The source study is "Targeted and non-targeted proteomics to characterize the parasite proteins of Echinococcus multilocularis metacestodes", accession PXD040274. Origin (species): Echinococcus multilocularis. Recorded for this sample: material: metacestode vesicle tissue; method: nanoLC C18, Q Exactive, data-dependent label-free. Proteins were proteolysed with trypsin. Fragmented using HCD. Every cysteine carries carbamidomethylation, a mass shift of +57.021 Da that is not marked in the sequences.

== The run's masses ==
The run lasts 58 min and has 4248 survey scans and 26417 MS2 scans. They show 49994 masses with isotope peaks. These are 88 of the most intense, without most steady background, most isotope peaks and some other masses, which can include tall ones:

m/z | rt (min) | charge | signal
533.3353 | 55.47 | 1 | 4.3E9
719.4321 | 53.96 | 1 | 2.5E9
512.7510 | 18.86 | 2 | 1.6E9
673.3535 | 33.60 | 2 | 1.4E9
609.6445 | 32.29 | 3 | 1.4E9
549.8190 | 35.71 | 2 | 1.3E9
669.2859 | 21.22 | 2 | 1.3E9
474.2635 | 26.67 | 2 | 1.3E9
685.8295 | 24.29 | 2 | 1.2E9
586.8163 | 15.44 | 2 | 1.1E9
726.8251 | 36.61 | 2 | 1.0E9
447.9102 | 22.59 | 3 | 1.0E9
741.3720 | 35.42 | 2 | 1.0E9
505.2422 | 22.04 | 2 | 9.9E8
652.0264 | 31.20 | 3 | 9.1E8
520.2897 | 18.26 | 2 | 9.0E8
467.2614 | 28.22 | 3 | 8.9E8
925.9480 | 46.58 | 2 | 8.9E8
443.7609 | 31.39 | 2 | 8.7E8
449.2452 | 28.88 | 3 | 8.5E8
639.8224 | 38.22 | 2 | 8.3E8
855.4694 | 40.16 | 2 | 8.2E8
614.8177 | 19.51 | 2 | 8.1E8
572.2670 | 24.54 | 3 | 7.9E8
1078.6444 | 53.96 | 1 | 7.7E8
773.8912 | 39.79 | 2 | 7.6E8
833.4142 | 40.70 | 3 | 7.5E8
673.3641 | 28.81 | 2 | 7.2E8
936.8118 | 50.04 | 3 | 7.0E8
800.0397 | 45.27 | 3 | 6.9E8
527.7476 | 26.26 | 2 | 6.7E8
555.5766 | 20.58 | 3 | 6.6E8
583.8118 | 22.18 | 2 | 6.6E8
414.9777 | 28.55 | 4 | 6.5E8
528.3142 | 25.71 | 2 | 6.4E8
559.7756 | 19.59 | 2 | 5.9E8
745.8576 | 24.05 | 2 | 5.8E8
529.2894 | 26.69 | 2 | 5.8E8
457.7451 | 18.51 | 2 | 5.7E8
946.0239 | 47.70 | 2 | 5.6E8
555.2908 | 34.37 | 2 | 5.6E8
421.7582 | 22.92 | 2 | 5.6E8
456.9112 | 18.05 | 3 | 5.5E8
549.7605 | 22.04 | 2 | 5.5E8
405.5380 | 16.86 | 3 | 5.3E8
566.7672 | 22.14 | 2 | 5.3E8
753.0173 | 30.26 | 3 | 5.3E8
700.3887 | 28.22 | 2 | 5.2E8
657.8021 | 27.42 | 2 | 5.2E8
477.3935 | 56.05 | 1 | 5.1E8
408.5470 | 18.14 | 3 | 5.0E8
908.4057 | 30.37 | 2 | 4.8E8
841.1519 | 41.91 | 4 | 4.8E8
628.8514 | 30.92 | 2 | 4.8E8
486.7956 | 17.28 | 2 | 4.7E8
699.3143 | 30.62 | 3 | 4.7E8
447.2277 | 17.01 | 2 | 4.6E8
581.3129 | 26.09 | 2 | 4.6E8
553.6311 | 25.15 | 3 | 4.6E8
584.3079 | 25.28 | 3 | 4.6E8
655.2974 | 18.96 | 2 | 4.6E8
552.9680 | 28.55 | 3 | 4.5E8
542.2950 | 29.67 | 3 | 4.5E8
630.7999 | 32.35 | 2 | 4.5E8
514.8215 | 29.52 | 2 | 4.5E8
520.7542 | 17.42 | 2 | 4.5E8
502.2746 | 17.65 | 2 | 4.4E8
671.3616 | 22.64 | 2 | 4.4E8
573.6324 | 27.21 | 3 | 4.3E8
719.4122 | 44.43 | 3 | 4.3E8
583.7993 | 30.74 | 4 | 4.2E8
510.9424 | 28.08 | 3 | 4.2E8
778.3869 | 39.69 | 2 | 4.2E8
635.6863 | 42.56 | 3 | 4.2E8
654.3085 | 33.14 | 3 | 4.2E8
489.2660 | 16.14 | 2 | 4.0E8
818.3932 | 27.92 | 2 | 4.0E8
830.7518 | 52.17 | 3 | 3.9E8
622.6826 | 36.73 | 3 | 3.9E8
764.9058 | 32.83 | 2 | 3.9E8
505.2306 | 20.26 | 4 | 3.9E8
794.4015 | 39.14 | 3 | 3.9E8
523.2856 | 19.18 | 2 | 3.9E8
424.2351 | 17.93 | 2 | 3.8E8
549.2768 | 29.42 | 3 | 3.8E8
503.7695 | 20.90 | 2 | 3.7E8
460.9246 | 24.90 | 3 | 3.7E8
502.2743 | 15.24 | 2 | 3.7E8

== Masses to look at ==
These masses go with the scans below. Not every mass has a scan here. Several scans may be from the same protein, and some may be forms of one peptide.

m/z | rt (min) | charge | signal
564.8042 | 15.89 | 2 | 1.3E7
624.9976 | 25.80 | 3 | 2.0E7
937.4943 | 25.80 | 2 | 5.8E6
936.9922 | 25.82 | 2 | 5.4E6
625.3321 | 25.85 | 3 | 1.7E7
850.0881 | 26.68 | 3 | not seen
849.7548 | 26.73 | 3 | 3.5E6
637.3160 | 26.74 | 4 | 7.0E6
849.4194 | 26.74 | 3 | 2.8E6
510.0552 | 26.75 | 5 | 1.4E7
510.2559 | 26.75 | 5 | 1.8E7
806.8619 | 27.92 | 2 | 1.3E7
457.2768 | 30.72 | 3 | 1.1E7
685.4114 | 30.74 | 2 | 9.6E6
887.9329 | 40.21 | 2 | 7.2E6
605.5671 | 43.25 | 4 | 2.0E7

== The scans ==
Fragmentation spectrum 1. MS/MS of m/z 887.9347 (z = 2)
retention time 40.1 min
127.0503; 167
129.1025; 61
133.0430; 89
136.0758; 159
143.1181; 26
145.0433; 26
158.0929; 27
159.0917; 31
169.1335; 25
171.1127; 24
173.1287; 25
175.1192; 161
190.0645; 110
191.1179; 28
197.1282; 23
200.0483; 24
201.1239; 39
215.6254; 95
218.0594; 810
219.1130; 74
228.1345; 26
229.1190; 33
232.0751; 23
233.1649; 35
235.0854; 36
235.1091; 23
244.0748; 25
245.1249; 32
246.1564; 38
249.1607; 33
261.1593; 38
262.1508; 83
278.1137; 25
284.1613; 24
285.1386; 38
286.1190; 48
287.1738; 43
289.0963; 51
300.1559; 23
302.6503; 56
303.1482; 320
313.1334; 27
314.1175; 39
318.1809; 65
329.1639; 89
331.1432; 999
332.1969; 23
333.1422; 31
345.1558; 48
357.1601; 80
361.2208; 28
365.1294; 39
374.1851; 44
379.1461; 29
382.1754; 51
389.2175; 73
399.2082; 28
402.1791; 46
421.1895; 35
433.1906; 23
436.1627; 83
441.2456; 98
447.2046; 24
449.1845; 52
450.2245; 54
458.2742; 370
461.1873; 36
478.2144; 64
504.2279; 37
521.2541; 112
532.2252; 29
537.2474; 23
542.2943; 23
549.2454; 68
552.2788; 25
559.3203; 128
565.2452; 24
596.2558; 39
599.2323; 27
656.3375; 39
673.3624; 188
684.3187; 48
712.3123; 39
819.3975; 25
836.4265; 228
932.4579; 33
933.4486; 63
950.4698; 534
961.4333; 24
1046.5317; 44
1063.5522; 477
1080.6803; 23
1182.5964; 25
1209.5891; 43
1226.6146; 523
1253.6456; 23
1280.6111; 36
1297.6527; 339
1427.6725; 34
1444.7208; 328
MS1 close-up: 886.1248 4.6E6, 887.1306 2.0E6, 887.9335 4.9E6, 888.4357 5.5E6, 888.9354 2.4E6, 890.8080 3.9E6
Identified fragments: 175.1192 = y1 | 262.1508 = y2 | 361.2208 = y3 | 458.2742 = y4 | 559.3203 = y5 | 673.3624 = y6 | 836.4265 = y7 | 950.4698 = y8 | 1063.5522 = y9 | 1226.6146 = y10 | 1297.6527 = y11 | 1444.7208 = y12 | 218.0594 = b2 | 331.1432 = b3 | 478.2144 = b4 | 549.2454 = b5 | 712.3123 = b6 | 158.0929 = y1-NH3 | 245.1249 = y2-NH3 | 441.2456 = y4-NH3 | 542.2943 = y5-NH3 | 656.3375 = y6-NH3 | 819.3975 = y7-NH3 | 932.4579 = y8-H2O | 933.4486 = y8-NH3 | 1046.5317 = y9-NH3 | 1209.5891 = y10-NH3 | 200.0483 = b2-H2O | 313.1334 = b3-H2O | 133.0430 = a1 | 190.0645 = a2 | 303.1482 = a3 | 521.2541 = a5 | 684.3187 = a6 | 143.1181 = internal GI-CO | 169.1335 = internal PV-CO | 171.1127 = internal GI | 191.1179 = internal FA-CO | 197.1282 = internal PV | 219.1130 = internal FA | 228.1345 = internal LN | 233.1649 = internal IF-CO | 235.1091 = internal AY | 261.1593 = internal IF | 278.1137 = internal NY | 284.1613 = internal PVS | 318.1809 = internal GIF | 332.1969 = internal IFA | 382.1754 = internal FAY | 389.2175 = internal GIFA | 136.0758 = Imm-Y
Possible identities:
1. CGIFAYLNYNTPVSR	0.99
Protein: glutamine--fructose-6-phosphate transaminase (isomerizing) (EmuJ_000097800, A0A087VYF2)

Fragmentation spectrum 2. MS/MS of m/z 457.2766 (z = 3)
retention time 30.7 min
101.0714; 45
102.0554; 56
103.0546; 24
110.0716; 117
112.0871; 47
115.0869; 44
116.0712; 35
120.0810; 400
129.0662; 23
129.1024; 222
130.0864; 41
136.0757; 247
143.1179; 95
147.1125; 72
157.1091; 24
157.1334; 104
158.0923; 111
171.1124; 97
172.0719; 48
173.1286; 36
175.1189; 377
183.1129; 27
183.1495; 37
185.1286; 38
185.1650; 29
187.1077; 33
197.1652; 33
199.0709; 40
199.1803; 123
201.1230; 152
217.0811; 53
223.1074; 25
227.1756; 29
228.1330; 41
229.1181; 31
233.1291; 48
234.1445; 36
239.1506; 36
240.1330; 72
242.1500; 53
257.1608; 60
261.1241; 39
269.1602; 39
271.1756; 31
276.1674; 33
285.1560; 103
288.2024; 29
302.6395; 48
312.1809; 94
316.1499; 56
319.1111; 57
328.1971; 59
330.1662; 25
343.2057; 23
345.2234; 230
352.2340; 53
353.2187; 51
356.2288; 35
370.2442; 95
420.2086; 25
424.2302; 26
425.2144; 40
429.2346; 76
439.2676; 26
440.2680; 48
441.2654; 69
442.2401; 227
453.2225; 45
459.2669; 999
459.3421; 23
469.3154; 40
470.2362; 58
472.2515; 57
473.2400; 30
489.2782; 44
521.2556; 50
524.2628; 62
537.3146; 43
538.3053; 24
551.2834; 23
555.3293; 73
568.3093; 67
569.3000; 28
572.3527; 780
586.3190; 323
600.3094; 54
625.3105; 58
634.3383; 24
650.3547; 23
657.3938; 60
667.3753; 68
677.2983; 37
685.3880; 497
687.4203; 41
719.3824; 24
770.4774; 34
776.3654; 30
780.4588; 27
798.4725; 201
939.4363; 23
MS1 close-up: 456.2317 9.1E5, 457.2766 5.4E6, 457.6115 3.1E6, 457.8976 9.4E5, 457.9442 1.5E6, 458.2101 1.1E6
Identified fragments: 175.1189 = y1 | 288.2024 = y2 | 345.2234 = y3 | 459.2669 = y4 | 572.3527 = y5 | 257.1608 = b2 | 370.2442 = b3 | 586.3190 = b5 | 685.3880 = b6 | 798.4725 = b7 | 157.1091 = y1-H2O | 158.0923 = y1-NH3 | 271.1756 = y2-NH3 | 328.1971 = y3-NH3 | 442.2401 = y4-NH3 | 555.3293 = y5-NH3 | 239.1506 = b2-H2O | 240.1330 = b2-NH3 | 120.0810 = b2-H2O²⁺ | 352.2340 = b3-H2O | 353.2187 = b3-NH3 | 439.2676 = b4-H2O | 568.3093 = b5-H2O | 667.3753 = b6-H2O | 780.4588 = b7-H2O | 657.3938 = a6 | 770.4774 = a7 | 143.1179 = internal GL-CO | 171.1124 = internal GL | 172.0719 = internal NG | 173.1286 = internal IS-CO | 183.1129 = internal IS-H2O | 199.0709 = internal SE-H2O | 199.1803 = internal LI-CO | 201.1230 = internal IS | 217.0811 = internal SE | 227.1756 = internal LI | 228.1330 = internal IN | 229.1181 = internal EV | 242.1500 = internal QI | 285.1560 = internal ING | 316.1499 = internal SEV | 330.1662 = internal ISE | 429.2346 = internal ISEV | 101.0714 = Imm-Q | 102.0554 = Imm-E | 112.0871 = Imm-R-NH3
Possible identities:
1. KQISEVLINGLR	0.99
Protein: glutamine--fructose-6-phosphate transaminase (isomerizing) (EmuJ_000097800, A0A087VYF2)
Further peaks fit a co-eluting peptide: RVSEQFTAMFR, 3+, precursor 457.90. Ions: 343.2057 = b3 | 472.2515 = b4 | 524.2628 = y4 | 600.3094 = b5 | 625.3105 = y5

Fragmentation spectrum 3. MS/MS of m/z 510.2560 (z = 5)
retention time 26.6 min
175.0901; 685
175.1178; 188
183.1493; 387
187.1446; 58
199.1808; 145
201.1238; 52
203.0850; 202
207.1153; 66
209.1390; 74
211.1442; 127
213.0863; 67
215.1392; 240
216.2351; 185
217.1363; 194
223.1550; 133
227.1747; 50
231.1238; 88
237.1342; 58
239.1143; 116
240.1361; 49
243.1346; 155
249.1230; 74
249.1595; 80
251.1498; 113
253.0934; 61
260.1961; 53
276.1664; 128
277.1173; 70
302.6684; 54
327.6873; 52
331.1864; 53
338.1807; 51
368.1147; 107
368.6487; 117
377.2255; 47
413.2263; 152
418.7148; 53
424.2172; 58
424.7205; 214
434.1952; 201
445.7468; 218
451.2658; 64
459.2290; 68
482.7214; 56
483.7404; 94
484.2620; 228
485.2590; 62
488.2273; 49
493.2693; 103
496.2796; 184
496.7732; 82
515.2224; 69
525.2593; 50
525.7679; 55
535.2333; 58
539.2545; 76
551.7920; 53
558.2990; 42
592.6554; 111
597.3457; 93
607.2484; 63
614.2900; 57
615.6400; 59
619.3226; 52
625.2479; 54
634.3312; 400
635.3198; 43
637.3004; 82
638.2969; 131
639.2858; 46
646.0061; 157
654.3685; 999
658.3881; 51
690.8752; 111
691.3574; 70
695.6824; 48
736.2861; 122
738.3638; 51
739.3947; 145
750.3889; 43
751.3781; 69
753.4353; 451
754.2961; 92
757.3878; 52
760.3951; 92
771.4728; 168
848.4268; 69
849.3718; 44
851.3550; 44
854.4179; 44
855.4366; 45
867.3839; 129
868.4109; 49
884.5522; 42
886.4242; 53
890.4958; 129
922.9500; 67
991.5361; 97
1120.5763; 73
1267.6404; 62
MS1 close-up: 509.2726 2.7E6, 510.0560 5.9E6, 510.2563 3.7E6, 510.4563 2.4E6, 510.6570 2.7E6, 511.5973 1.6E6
Identified fragments: 175.1178 = y1 | 276.1664 = y2 | 413.2263 = y3 | 207.1153 = y3²⁺ | 484.2620 = y4 | 597.3457 = y5 | 654.3685 = y6 | 327.6873 = y6²⁺ | 753.4353 = y7 | 377.2255 = y7²⁺ | 890.4958 = y8 | 445.7468 = y8²⁺ | 991.5361 = y9 | 496.2796 = y9²⁺ | 331.1864 = y9³⁺ | 1120.5763 = y10 | 1267.6404 = y11 | 634.3312 = y11²⁺ | 690.8752 = y12²⁺ | 739.3947 = y13²⁺ | 493.2693 = y13³⁺ | 854.4179 = y15²⁺ | 922.9500 = y16²⁺ | 615.6400 = y16³⁺ | 203.0850 = b2 | 535.2333 = b9²⁺ | 551.7920 = y10-H2O²⁺ | 175.0901 = a2 | 183.1493 = internal PI-CO | 209.1390 = internal HV-CO | 211.1442 = internal PI | 213.0863 = internal DP | 215.1392 = internal LE-CO | 237.1342 = internal HV | 239.1143 = internal TH | 243.1346 = internal LE | 249.1230 = internal FE-CO | 253.0934 = internal HD | 277.1173 = internal FE | 338.1807 = internal THV | 515.2224 = internal FETH
Possible identities:
1. AMLEEKHDDPIFETHVGIAHTR with an M+1 precursor	0.99
Protein: glutamine--fructose-6-phosphate transaminase (isomerizing) (EmuJ_000097800, A0A087VYF2)

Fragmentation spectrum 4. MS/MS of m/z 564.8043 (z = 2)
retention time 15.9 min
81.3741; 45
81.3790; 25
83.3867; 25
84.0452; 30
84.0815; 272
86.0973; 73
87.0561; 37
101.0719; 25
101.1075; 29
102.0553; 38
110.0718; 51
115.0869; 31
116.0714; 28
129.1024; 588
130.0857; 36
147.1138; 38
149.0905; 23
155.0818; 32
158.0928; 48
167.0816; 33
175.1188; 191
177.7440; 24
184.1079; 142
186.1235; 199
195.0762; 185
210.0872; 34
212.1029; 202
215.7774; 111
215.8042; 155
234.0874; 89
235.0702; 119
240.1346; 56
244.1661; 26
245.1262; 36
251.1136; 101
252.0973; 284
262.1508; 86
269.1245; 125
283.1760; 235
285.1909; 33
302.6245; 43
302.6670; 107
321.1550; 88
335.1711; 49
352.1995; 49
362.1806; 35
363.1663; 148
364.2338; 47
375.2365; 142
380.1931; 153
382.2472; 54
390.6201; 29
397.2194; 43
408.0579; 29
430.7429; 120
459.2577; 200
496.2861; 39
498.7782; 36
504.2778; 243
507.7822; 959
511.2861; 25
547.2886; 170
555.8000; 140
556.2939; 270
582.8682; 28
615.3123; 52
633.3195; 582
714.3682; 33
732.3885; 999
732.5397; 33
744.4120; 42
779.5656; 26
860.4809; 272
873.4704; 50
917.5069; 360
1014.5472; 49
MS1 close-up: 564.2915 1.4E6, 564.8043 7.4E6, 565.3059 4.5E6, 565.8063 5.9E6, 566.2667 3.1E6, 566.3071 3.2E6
Identified fragments: 175.1188 = y1 | 262.1508 = y2 | 375.2365 = y3 | 504.2778 = y4 | 633.3195 = y5 | 732.3885 = y6 | 860.4809 = y7 | 430.7429 = y7²⁺ | 917.5069 = y8 | 459.2577 = y8²⁺ | 507.7822 = y9²⁺ | 212.1029 = b2 | 269.1245 = b3 | 397.2194 = b4 | 496.2861 = b5 | 158.0928 = y1-NH3 | 245.1262 = y2-NH3 | 615.3123 = y5-H2O | 498.7782 = y9-H2O²⁺ | 195.0762 = b2-NH3 | 251.1136 = b3-H2O | 252.0973 = b3-NH3 | 380.1931 = b4-NH3 | 240.1346 = b5-NH3²⁺ | 87.0561 = a1 | 184.1079 = a2 | 555.8000 = precursor-H2O²⁺ | 556.2939 = precursor-NH3²⁺ | 155.0818 = internal PG | 186.1235 = internal GK | 283.1760 = internal PGK | 285.1909 = internal GKV | 382.2472 = internal PGKV | 511.2861 = internal PGKVE | 84.0452 = Imm-E-H2O | 84.0815 = Imm-K-NH3 | 86.0973 = Imm-L/I | 101.1075 = Imm-K | 102.0553 = Imm-E
Possible identities:
1. NPGKVEELSR	0.99
Protein: glutamine--fructose-6-phosphate transaminase (isomerizing) (EmuJ_000097800, A0A087VYF2)

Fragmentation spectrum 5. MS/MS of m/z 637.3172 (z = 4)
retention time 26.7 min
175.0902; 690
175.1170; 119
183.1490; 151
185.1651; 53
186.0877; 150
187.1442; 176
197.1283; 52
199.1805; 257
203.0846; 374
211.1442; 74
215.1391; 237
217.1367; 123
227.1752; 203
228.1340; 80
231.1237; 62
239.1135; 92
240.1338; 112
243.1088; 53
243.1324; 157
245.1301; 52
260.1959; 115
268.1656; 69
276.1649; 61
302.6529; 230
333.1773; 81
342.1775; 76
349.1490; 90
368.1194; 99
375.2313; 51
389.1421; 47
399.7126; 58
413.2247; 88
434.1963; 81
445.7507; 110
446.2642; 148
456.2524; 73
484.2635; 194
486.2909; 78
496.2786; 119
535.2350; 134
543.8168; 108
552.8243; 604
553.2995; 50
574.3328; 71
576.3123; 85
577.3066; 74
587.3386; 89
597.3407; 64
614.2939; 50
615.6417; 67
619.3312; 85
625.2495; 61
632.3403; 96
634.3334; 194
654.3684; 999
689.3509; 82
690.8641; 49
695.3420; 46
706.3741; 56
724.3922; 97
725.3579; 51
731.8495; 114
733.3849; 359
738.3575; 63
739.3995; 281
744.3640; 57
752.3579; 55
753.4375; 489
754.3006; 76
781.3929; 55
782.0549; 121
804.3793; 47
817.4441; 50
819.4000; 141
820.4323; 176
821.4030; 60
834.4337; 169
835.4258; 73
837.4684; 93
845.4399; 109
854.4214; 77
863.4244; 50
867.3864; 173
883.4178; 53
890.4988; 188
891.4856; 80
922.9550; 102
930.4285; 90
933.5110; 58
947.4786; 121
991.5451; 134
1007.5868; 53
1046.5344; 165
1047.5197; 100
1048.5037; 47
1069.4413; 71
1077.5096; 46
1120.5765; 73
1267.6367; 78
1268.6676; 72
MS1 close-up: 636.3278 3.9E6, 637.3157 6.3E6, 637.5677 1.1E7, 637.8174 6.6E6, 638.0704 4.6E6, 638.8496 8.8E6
Identified fragments: 175.1170 = y1 | 276.1649 = y2 | 413.2247 = y3 | 484.2635 = y4 | 597.3407 = y5 | 654.3684 = y6 | 753.4375 = y7 | 890.4988 = y8 | 445.7507 = y8²⁺ | 991.5451 = y9 | 496.2786 = y9²⁺ | 1120.5765 = y10 | 1267.6367 = y11 | 634.3334 = y11²⁺ | 690.8641 = y12²⁺ | 739.3995 = y13²⁺ | 854.4214 = y15²⁺ | 922.9550 = y16²⁺ | 615.6417 = y16³⁺ | 744.3640 = y19³⁺ | 782.0549 = y20³⁺ | 203.0846 = b2 | 1069.4413 = b9 | 535.2350 = b9²⁺ | 821.4030 = b7-H2O | 175.0902 = a2 | 368.1194 = internal HDD | 725.3579 = internal PIFETH
Possible identities:
1. AMLEEKHDDPIFETHVGIAHTR	0.99
Protein: glutamine--fructose-6-phosphate transaminase (isomerizing) (EmuJ_000097800, A0A087VYF2)
Further peaks fit a co-eluting peptide: KGQYVWTNEDDGAALSR, 3+, precursor 637.31. Ions: 375.2313 = y3 | 574.3328 = y6 | 576.3123 = b5 | 804.3793 = y8

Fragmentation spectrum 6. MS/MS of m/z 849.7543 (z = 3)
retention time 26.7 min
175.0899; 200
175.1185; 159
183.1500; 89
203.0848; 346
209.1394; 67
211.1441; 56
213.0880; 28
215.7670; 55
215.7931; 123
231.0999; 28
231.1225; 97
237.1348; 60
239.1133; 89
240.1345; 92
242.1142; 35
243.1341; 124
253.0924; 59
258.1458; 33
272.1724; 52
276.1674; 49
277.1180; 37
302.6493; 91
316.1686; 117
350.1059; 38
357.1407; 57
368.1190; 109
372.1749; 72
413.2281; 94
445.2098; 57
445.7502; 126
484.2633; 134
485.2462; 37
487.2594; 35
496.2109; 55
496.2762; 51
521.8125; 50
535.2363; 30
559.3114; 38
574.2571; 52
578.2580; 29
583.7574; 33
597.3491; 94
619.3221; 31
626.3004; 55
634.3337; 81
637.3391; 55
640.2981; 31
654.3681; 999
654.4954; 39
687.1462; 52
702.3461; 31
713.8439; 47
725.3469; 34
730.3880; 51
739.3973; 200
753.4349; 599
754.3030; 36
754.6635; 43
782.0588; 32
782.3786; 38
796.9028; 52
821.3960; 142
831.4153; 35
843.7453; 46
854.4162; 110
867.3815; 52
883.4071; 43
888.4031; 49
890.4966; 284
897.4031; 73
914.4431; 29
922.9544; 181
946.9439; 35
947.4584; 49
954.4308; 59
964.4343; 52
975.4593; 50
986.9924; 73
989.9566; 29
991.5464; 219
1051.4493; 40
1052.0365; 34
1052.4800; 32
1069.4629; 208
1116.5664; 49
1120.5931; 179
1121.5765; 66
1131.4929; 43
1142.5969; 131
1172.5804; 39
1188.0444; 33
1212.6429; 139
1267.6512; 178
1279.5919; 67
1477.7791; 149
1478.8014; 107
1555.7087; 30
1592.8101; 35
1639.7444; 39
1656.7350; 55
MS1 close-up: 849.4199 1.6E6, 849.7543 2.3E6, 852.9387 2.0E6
Identified fragments: 175.1185 = y1 | 276.1674 = y2 | 413.2281 = y3 | 484.2633 = y4 | 597.3491 = y5 | 654.3681 = y6 | 753.4349 = y7 | 890.4966 = y8 | 445.7502 = y8²⁺ | 991.5464 = y9 | 496.2762 = y9²⁺ | 1120.5931 = y10 | 1267.6512 = y11 | 634.3337 = y11²⁺ | 1477.7791 = y13 | 739.3973 = y13²⁺ | 1592.8101 = y14 | 796.9028 = y14²⁺ | 854.4162 = y15²⁺ | 922.9544 = y16²⁺ | 986.9924 = y17²⁺ | 1172.5804 = y20²⁺ | 782.0588 = y20³⁺ | 203.0848 = b2 | 316.1686 = b3 | 445.2098 = b4 | 574.2571 = b5 | 702.3461 = b6 | 954.4308 = b8 | 1069.4629 = b9 | 535.2363 = b9²⁺ | 583.7574 = b10²⁺ | 1279.5919 = b11 | 640.2981 = b11²⁺ | 713.8439 = b12²⁺ | 1555.7087 = b13 | 1656.7350 = b14 | 897.4031 = b15²⁺ | 946.9439 = b16²⁺ | 975.4593 = b17²⁺ | 637.3391 = y6-NH3 | 730.3880 = y13-H2O²⁺ | 914.4431 = y16-NH3²⁺ | 821.3960 = b7-H2O | 1051.4493 = b9-H2O | 1639.7444 = b14-NH3 | 888.4031 = b15-H2O²⁺ | 175.0899 = a2 | 843.7453 = precursor-NH3³⁺ | 183.1500 = internal PI-CO | 209.1394 = internal HV-CO | 211.1441 = internal PI | 213.0880 = internal DP | 237.1348 = internal HV | 239.1133 = internal TH | 240.1345 = internal EK-H2O | 243.1341 = internal LE | 253.0924 = internal HD | 258.1458 = internal EK | 277.1180 = internal FE | 368.1190 = internal HDD | 372.1749 = internal LEE | 496.2109 = internal KHDD
Possible identities:
1. AMLEEKHDDPIFETHVGIAHTR with an M+1 precursor	0.99
Protein: glutamine--fructose-6-phosphate transaminase (isomerizing) (EmuJ_000097800, A0A087VYF2)

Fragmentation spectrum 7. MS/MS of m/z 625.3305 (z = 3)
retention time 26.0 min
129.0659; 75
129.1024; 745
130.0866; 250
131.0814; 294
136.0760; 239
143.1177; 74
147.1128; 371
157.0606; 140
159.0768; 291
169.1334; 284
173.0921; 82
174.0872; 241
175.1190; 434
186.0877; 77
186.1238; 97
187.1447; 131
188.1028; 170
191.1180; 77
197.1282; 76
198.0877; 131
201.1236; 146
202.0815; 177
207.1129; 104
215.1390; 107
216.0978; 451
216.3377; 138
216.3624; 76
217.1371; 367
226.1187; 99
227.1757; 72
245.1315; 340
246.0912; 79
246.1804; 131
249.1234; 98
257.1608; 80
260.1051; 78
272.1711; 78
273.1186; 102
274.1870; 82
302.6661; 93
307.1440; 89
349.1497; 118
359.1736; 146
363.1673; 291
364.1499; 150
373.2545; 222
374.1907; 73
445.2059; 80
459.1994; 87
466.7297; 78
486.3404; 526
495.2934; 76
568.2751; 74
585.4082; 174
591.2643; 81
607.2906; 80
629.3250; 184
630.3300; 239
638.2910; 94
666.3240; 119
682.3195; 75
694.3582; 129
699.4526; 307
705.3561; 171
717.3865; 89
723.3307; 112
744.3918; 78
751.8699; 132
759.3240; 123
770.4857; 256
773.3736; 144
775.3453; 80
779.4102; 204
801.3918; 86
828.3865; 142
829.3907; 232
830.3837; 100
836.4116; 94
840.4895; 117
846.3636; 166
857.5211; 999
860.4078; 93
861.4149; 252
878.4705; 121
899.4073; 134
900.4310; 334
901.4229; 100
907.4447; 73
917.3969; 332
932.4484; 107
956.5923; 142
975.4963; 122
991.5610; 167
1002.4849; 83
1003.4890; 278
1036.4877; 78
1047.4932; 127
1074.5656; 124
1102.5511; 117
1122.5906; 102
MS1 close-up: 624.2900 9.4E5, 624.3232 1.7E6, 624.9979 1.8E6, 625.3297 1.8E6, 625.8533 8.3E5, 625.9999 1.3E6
Identified fragments: 175.1190 = y1 | 274.1870 = y2 | 373.2545 = y3 | 486.3404 = y4 | 585.4082 = y5 | 699.4526 = y6 | 770.4857 = y7 | 857.5211 = y8 | 956.5923 = y9 | 159.0768 = b2 | 216.0978 = b3 | 273.1186 = b4 | 846.3636 = b9 | 917.3969 = b10 | 459.1994 = b10²⁺ | 257.1608 = y2-NH3 | 840.4895 = y8-NH3 | 198.0877 = b3-H2O | 131.0814 = a2 | 188.1028 = a3 | 202.0815 = internal SGG
Possible identities:
1. ASGGSDKENAVSANVLVVR with an M+1 precursor	0.99
Protein: glutamine--fructose-6-phosphate transaminase (isomerizing) (EmuJ_000097800, A0A087VYF2)

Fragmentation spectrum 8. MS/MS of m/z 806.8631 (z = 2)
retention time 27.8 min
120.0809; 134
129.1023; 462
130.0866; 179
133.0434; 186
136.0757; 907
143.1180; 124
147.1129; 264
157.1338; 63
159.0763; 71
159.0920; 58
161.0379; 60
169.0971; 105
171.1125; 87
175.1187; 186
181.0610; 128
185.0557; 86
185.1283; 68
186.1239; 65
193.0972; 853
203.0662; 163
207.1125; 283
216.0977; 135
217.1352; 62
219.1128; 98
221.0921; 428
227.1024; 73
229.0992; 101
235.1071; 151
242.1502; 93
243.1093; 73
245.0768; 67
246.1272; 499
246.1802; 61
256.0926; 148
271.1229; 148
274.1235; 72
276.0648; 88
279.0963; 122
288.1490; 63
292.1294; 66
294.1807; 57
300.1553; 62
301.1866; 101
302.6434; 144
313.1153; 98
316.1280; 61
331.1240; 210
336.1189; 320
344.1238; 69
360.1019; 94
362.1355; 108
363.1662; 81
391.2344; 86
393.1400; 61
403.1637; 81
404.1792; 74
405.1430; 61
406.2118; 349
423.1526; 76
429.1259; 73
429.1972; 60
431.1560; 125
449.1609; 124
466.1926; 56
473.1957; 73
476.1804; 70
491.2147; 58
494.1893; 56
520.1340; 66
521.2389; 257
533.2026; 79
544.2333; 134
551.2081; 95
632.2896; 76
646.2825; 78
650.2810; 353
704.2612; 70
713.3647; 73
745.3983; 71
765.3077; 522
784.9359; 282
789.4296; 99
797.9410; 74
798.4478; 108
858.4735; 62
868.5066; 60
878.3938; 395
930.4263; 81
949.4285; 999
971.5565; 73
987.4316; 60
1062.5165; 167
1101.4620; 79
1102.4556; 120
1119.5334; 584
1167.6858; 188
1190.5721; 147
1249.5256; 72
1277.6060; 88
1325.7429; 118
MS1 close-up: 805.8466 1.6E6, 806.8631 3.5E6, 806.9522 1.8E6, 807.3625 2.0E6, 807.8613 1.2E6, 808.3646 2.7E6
Identified fragments: 147.1129 = y1 | 246.1802 = y2 | 406.2118 = y3 | 521.2389 = y4 | 650.2810 = y5 | 765.3077 = y6 | 878.3938 = y7 | 949.4285 = y8 | 1062.5165 = y9 | 1119.5334 = y10 | 1190.5721 = y11 | 1277.6060 = y12 | 221.0921 = b2 | 336.1189 = b3 | 423.1526 = b4 | 494.1893 = b5 | 551.2081 = b6 | 129.1023 = y1-H2O | 130.0866 = y1-NH3 | 405.1430 = b4-H2O | 476.1804 = b5-H2O | 533.2026 = b6-H2O | 646.2825 = b7-H2O | 193.0972 = a2 | 466.1926 = a5 | 143.1180 = internal GI-CO | 157.1338 = internal IA-CO | 159.0763 = internal SA | 171.1125 = internal GI | 185.0557 = internal DS-H2O | 185.1283 = internal IA | 203.0662 = internal DS | 216.0977 = internal SAG | 242.1502 = internal AGI | 245.0768 = internal DE | 276.0648 = internal DC | 279.0963 = internal YD | 300.1553 = internal AID | 331.1240 = internal DSAG | 360.1019 = internal DED | 429.1972 = internal AIDE | 520.1340 = internal DEDC | 133.0434 = Imm-C(cam) | 136.0757 = Imm-Y
Possible identities:
1. GYDSAGIAIDEDCVK	0.99
Protein: glutamine--fructose-6-phosphate transaminase (isomerizing) (EmuJ_000097800, A0A087VYF2)
Further peaks fit a co-eluting peptide: MRGTPVLILNQNTR, 2+, precursor 806.95. Ions: 175.1187 = y1 | 288.1490 = b2 | 745.3983 = y6 | 858.4735 = y7 | 868.5066 = b8 | 971.5565 = y8 | 1167.6858 = y10

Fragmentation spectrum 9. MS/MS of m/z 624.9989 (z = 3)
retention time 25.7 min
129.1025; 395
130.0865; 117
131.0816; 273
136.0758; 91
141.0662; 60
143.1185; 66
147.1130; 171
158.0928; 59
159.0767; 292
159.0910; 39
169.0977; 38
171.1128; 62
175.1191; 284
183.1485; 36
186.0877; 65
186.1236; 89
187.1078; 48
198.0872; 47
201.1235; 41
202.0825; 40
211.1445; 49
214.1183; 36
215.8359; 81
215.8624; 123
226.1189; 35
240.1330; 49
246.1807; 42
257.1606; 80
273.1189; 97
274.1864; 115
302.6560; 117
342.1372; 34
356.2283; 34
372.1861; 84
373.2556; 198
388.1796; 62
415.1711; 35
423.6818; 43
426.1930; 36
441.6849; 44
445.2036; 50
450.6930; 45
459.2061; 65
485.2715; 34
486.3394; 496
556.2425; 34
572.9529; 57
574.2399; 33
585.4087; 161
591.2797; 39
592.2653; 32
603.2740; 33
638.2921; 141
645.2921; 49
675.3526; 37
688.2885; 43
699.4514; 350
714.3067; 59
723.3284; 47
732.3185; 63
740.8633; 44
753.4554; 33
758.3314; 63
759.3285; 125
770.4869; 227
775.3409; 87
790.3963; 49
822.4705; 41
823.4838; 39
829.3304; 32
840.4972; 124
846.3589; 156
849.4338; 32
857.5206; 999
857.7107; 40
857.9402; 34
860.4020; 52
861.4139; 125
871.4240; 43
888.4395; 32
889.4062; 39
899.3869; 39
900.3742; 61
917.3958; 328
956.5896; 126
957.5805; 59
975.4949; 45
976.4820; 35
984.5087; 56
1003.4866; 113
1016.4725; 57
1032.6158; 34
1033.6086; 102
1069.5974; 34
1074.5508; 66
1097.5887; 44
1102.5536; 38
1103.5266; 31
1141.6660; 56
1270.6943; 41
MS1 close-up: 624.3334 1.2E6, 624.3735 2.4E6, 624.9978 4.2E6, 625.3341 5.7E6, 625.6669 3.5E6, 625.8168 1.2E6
Identified fragments: 175.1191 = y1 | 274.1864 = y2 | 373.2556 = y3 | 486.3394 = y4 | 585.4087 = y5 | 699.4514 = y6 | 770.4869 = y7 | 857.5206 = y8 | 956.5896 = y9 | 1141.6660 = y11 | 159.0767 = b2 | 273.1189 = b4 | 603.2740 = b7 | 732.3185 = b8 | 846.3589 = b9 | 423.6818 = b9²⁺ | 917.3958 = b10 | 459.2061 = b10²⁺ | 1016.4725 = b11 | 158.0928 = y1-NH3 | 257.1606 = y2-NH3 | 356.2283 = y3-NH3 | 753.4554 = y7-NH3 | 840.4972 = y8-NH3 | 141.0662 = b2-H2O | 198.0872 = b3-H2O | 342.1372 = b5-H2O | 714.3067 = b8-H2O | 829.3304 = b9-NH3 | 415.1711 = b9-NH3²⁺ | 899.3869 = b10-H2O | 900.3742 = b10-NH3 | 450.6930 = b10-NH3²⁺ | 131.0816 = a2 | 889.4062 = a10 | 143.1185 = internal AV-CO | 169.0977 = internal VS-H2O | 171.1128 = internal AV | 186.0877 = internal NA | 186.1236 = internal NV-CO | 187.1078 = internal VS | 202.0825 = internal SGG | 214.1183 = internal NV | 372.1861 = internal KEN | 388.1796 = internal GSDK
Possible identities:
1. ASGGSDKENAVSANVLVVR	0.99
Protein: glutamine--fructose-6-phosphate transaminase (isomerizing) (EmuJ_000097800, A0A087VYF2)

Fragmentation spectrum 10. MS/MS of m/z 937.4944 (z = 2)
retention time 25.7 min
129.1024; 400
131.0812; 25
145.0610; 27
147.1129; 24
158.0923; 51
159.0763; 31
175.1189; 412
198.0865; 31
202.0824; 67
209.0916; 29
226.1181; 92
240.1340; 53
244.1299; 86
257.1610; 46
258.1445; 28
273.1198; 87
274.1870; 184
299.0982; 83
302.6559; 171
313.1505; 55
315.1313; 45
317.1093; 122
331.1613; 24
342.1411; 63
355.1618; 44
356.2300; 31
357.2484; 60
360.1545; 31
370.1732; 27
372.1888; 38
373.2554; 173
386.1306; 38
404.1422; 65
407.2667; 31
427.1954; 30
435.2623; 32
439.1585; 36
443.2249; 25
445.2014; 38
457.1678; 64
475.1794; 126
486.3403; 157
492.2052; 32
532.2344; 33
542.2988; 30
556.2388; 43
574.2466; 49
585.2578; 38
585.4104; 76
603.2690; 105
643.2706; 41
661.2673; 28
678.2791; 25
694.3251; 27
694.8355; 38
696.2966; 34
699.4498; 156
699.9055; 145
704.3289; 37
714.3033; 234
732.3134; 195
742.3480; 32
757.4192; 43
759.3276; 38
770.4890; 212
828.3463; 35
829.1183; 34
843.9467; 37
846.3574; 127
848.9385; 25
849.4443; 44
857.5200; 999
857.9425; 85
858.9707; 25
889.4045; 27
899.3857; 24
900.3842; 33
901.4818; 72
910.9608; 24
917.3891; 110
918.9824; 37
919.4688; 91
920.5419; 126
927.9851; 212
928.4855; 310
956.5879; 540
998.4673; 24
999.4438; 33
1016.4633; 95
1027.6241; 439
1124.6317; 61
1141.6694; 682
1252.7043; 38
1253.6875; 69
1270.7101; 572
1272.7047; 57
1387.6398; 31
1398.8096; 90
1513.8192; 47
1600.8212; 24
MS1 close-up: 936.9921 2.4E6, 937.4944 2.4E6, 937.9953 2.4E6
Identified fragments: 175.1189 = y1 | 274.1870 = y2 | 373.2554 = y3 | 486.3403 = y4 | 585.4104 = y5 | 699.4498 = y6 | 770.4890 = y7 | 857.5200 = y8 | 956.5879 = y9 | 1027.6241 = y10 | 1141.6694 = y11 | 1270.7101 = y12 | 1398.8096 = y13 | 699.9055 = y13²⁺ | 1513.8192 = y14 | 757.4192 = y14²⁺ | 901.4818 = y18²⁺ | 159.0763 = b2 | 273.1198 = b4 | 360.1545 = b5 | 475.1794 = b6 | 603.2690 = b7 | 732.3134 = b8 | 846.3574 = b9 | 917.3891 = b10 | 1016.4633 = b11 | 1387.6398 = b15 | 694.3251 = b15²⁺ | 158.0923 = y1-NH3 | 257.1610 = y2-NH3 | 356.2300 = y3-NH3 | 1124.6317 = y11-NH3 | 1252.7043 = y12-H2O | 1253.6875 = y12-NH3 | 849.4443 = y17-NH3²⁺ | 198.0865 = b3-H2O | 342.1411 = b5-H2O | 457.1678 = b6-H2O | 585.2578 = b7-H2O | 714.3033 = b8-H2O | 828.3463 = b9-H2O | 899.3857 = b10-H2O | 999.4438 = b11-NH3 | 742.3480 = b16-NH3²⁺ | 131.0812 = a2 | 889.4045 = a10 | 927.9851 = precursor-H2O²⁺ | 928.4855 = precursor-NH3²⁺ | 145.0610 = internal SG | 202.0824 = internal SGG | 240.1340 = internal KE-H2O | 244.1299 = internal DK | 258.1445 = internal KE | 313.1505 = internal SDK-H2O | 315.1313 = internal ENA | 317.1093 = internal GGSD | 331.1613 = internal SDK | 372.1888 = internal KEN | 443.2249 = internal KENA | 900.3842 = b10-H2O M+1
Possible identities:
1. ASGGSDKENAVSANVLVVR with an M+1 precursor	0.99
Protein: glutamine--fructose-6-phosphate transaminase (isomerizing) (EmuJ_000097800, A0A087VYF2)

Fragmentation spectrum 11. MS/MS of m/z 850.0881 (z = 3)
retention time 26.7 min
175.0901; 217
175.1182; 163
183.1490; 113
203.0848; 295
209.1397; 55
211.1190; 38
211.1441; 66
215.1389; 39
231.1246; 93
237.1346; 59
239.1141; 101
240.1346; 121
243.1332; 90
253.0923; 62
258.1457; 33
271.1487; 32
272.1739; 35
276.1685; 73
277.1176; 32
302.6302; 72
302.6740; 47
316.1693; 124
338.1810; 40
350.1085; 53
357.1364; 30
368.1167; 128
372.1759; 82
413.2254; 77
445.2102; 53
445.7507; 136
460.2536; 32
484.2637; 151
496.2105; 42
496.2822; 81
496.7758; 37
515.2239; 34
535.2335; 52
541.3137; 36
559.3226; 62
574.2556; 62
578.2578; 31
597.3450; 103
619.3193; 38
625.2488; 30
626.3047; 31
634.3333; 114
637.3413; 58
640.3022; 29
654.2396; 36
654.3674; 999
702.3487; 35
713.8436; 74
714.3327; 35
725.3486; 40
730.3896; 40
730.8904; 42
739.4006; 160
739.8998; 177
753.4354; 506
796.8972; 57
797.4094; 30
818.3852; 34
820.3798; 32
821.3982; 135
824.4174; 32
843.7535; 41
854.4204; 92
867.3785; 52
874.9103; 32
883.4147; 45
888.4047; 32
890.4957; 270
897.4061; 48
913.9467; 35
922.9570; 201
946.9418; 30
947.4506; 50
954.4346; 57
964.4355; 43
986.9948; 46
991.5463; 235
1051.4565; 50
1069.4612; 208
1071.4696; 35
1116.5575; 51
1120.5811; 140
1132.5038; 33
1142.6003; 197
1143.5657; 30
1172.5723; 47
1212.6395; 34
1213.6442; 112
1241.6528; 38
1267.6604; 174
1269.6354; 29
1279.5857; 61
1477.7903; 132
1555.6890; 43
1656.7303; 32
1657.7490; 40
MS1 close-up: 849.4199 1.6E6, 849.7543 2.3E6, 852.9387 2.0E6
Identified fragments: 175.1182 = y1 | 276.1685 = y2 | 413.2254 = y3 | 484.2637 = y4 | 597.3450 = y5 | 654.3674 = y6 | 753.4354 = y7 | 890.4957 = y8 | 445.7507 = y8²⁺ | 991.5463 = y9 | 496.2822 = y9²⁺ | 1120.5811 = y10 | 1267.6604 = y11 | 634.3333 = y11²⁺ | 1477.7903 = y13 | 739.4006 = y13²⁺ | 796.8972 = y14²⁺ | 854.4204 = y15²⁺ | 922.9570 = y16²⁺ | 986.9948 = y17²⁺ | 1172.5723 = y20²⁺ | 203.0848 = b2 | 316.1693 = b3 | 445.2102 = b4 | 574.2556 = b5 | 702.3487 = b6 | 954.4346 = b8 | 1069.4612 = b9 | 535.2335 = b9²⁺ | 1279.5857 = b11 | 640.3022 = b11²⁺ | 713.8436 = b12²⁺ | 1555.6890 = b13 | 1656.7303 = b14 | 897.4061 = b15²⁺ | 946.9418 = b16²⁺ | 637.3413 = y6-NH3 | 730.3896 = y13-H2O²⁺ | 730.8904 = y13-NH3²⁺ | 913.9467 = y16-H2O²⁺ | 821.3982 = b7-H2O | 1051.4565 = b9-H2O | 820.3798 = b14-NH3²⁺ | 888.4047 = b15-H2O²⁺ | 175.0901 = a2 | 843.7535 = precursor-NH3³⁺ | 183.1490 = internal PI-CO | 209.1397 = internal HV-CO | 211.1190 = internal TH-CO | 211.1441 = internal PI | 215.1389 = internal LE-CO | 237.1346 = internal HV | 239.1141 = internal TH | 240.1346 = internal EK-H2O | 243.1332 = internal LE | 253.0923 = internal HD | 258.1457 = internal EK | 277.1176 = internal FE | 338.1810 = internal THV | 368.1167 = internal HDD | 372.1759 = internal LEE | 515.2239 = internal FETH | 739.8998 = y13²⁺ M+1 | 947.4506 = b16²⁺ M+1
Possible identities:
1. AMLEEKHDDPIFETHVGIAHTR with an M+2 precursor	0.99
Protein: glutamine--fructose-6-phosphate transaminase (isomerizing) (EmuJ_000097800, A0A087VYF2)

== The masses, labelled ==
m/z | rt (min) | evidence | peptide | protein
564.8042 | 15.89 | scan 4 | NPGKVEELSR | glutamine--fructose-6-phosphate transaminase (isomerizing) (A0A087VYF2)
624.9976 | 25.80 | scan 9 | ASGGSDKENAVSANVLVVR | glutamine--fructose-6-phosphate transaminase (isomerizing) (A0A087VYF2)
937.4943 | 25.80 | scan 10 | ASGGSDKENAVSANVLVVR with an M+1 precursor | glutamine--fructose-6-phosphate transaminase (isomerizing) (A0A087VYF2)
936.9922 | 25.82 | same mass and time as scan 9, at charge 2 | ASGGSDKENAVSANVLVVR | glutamine--fructose-6-phosphate transaminase (isomerizing) (A0A087VYF2)
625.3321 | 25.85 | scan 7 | ASGGSDKENAVSANVLVVR with an M+1 precursor | glutamine--fructose-6-phosphate transaminase (isomerizing) (A0A087VYF2)
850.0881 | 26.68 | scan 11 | AMLEEKHDDPIFETHVGIAHTR with an M+2 precursor | glutamine--fructose-6-phosphate transaminase (isomerizing) (A0A087VYF2)
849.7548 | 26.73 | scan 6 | AMLEEKHDDPIFETHVGIAHTR with an M+1 precursor | glutamine--fructose-6-phosphate transaminase (isomerizing) (A0A087VYF2)
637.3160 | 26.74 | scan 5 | AMLEEKHDDPIFETHVGIAHTR | glutamine--fructose-6-phosphate transaminase (isomerizing) (A0A087VYF2)
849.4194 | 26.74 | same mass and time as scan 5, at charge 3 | AMLEEKHDDPIFETHVGIAHTR | glutamine--fructose-6-phosphate transaminase (isomerizing) (A0A087VYF2)
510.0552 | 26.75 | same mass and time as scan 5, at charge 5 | AMLEEKHDDPIFETHVGIAHTR | glutamine--fructose-6-phosphate transaminase (isomerizing) (A0A087VYF2)
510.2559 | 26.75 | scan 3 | AMLEEKHDDPIFETHVGIAHTR with an M+1 precursor | glutamine--fructose-6-phosphate transaminase (isomerizing) (A0A087VYF2)
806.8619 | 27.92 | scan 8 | GYDSAGIAIDEDCVK | glutamine--fructose-6-phosphate transaminase (isomerizing) (A0A087VYF2)
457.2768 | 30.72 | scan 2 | KQISEVLINGLR | glutamine--fructose-6-phosphate transaminase (isomerizing) (A0A087VYF2)
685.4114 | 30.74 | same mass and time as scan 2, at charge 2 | KQISEVLINGLR | glutamine--fructose-6-phosphate transaminase (isomerizing) (A0A087VYF2)
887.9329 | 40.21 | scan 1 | CGIFAYLNYNTPVSR | glutamine--fructose-6-phosphate transaminase (isomerizing) (A0A087VYF2)
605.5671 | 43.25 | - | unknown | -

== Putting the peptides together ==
- Scans 1, 2, 3, 4, 5, 6, 7, 8, 9, 10 and 11: 6 peptides of glutamine--fructose-6-phosphate transaminase (isomerizing) (EmuJ_000097800, A0A087VYF2). These scans cover residues 2-28, 34-77 and 81-102 of its 707 residues.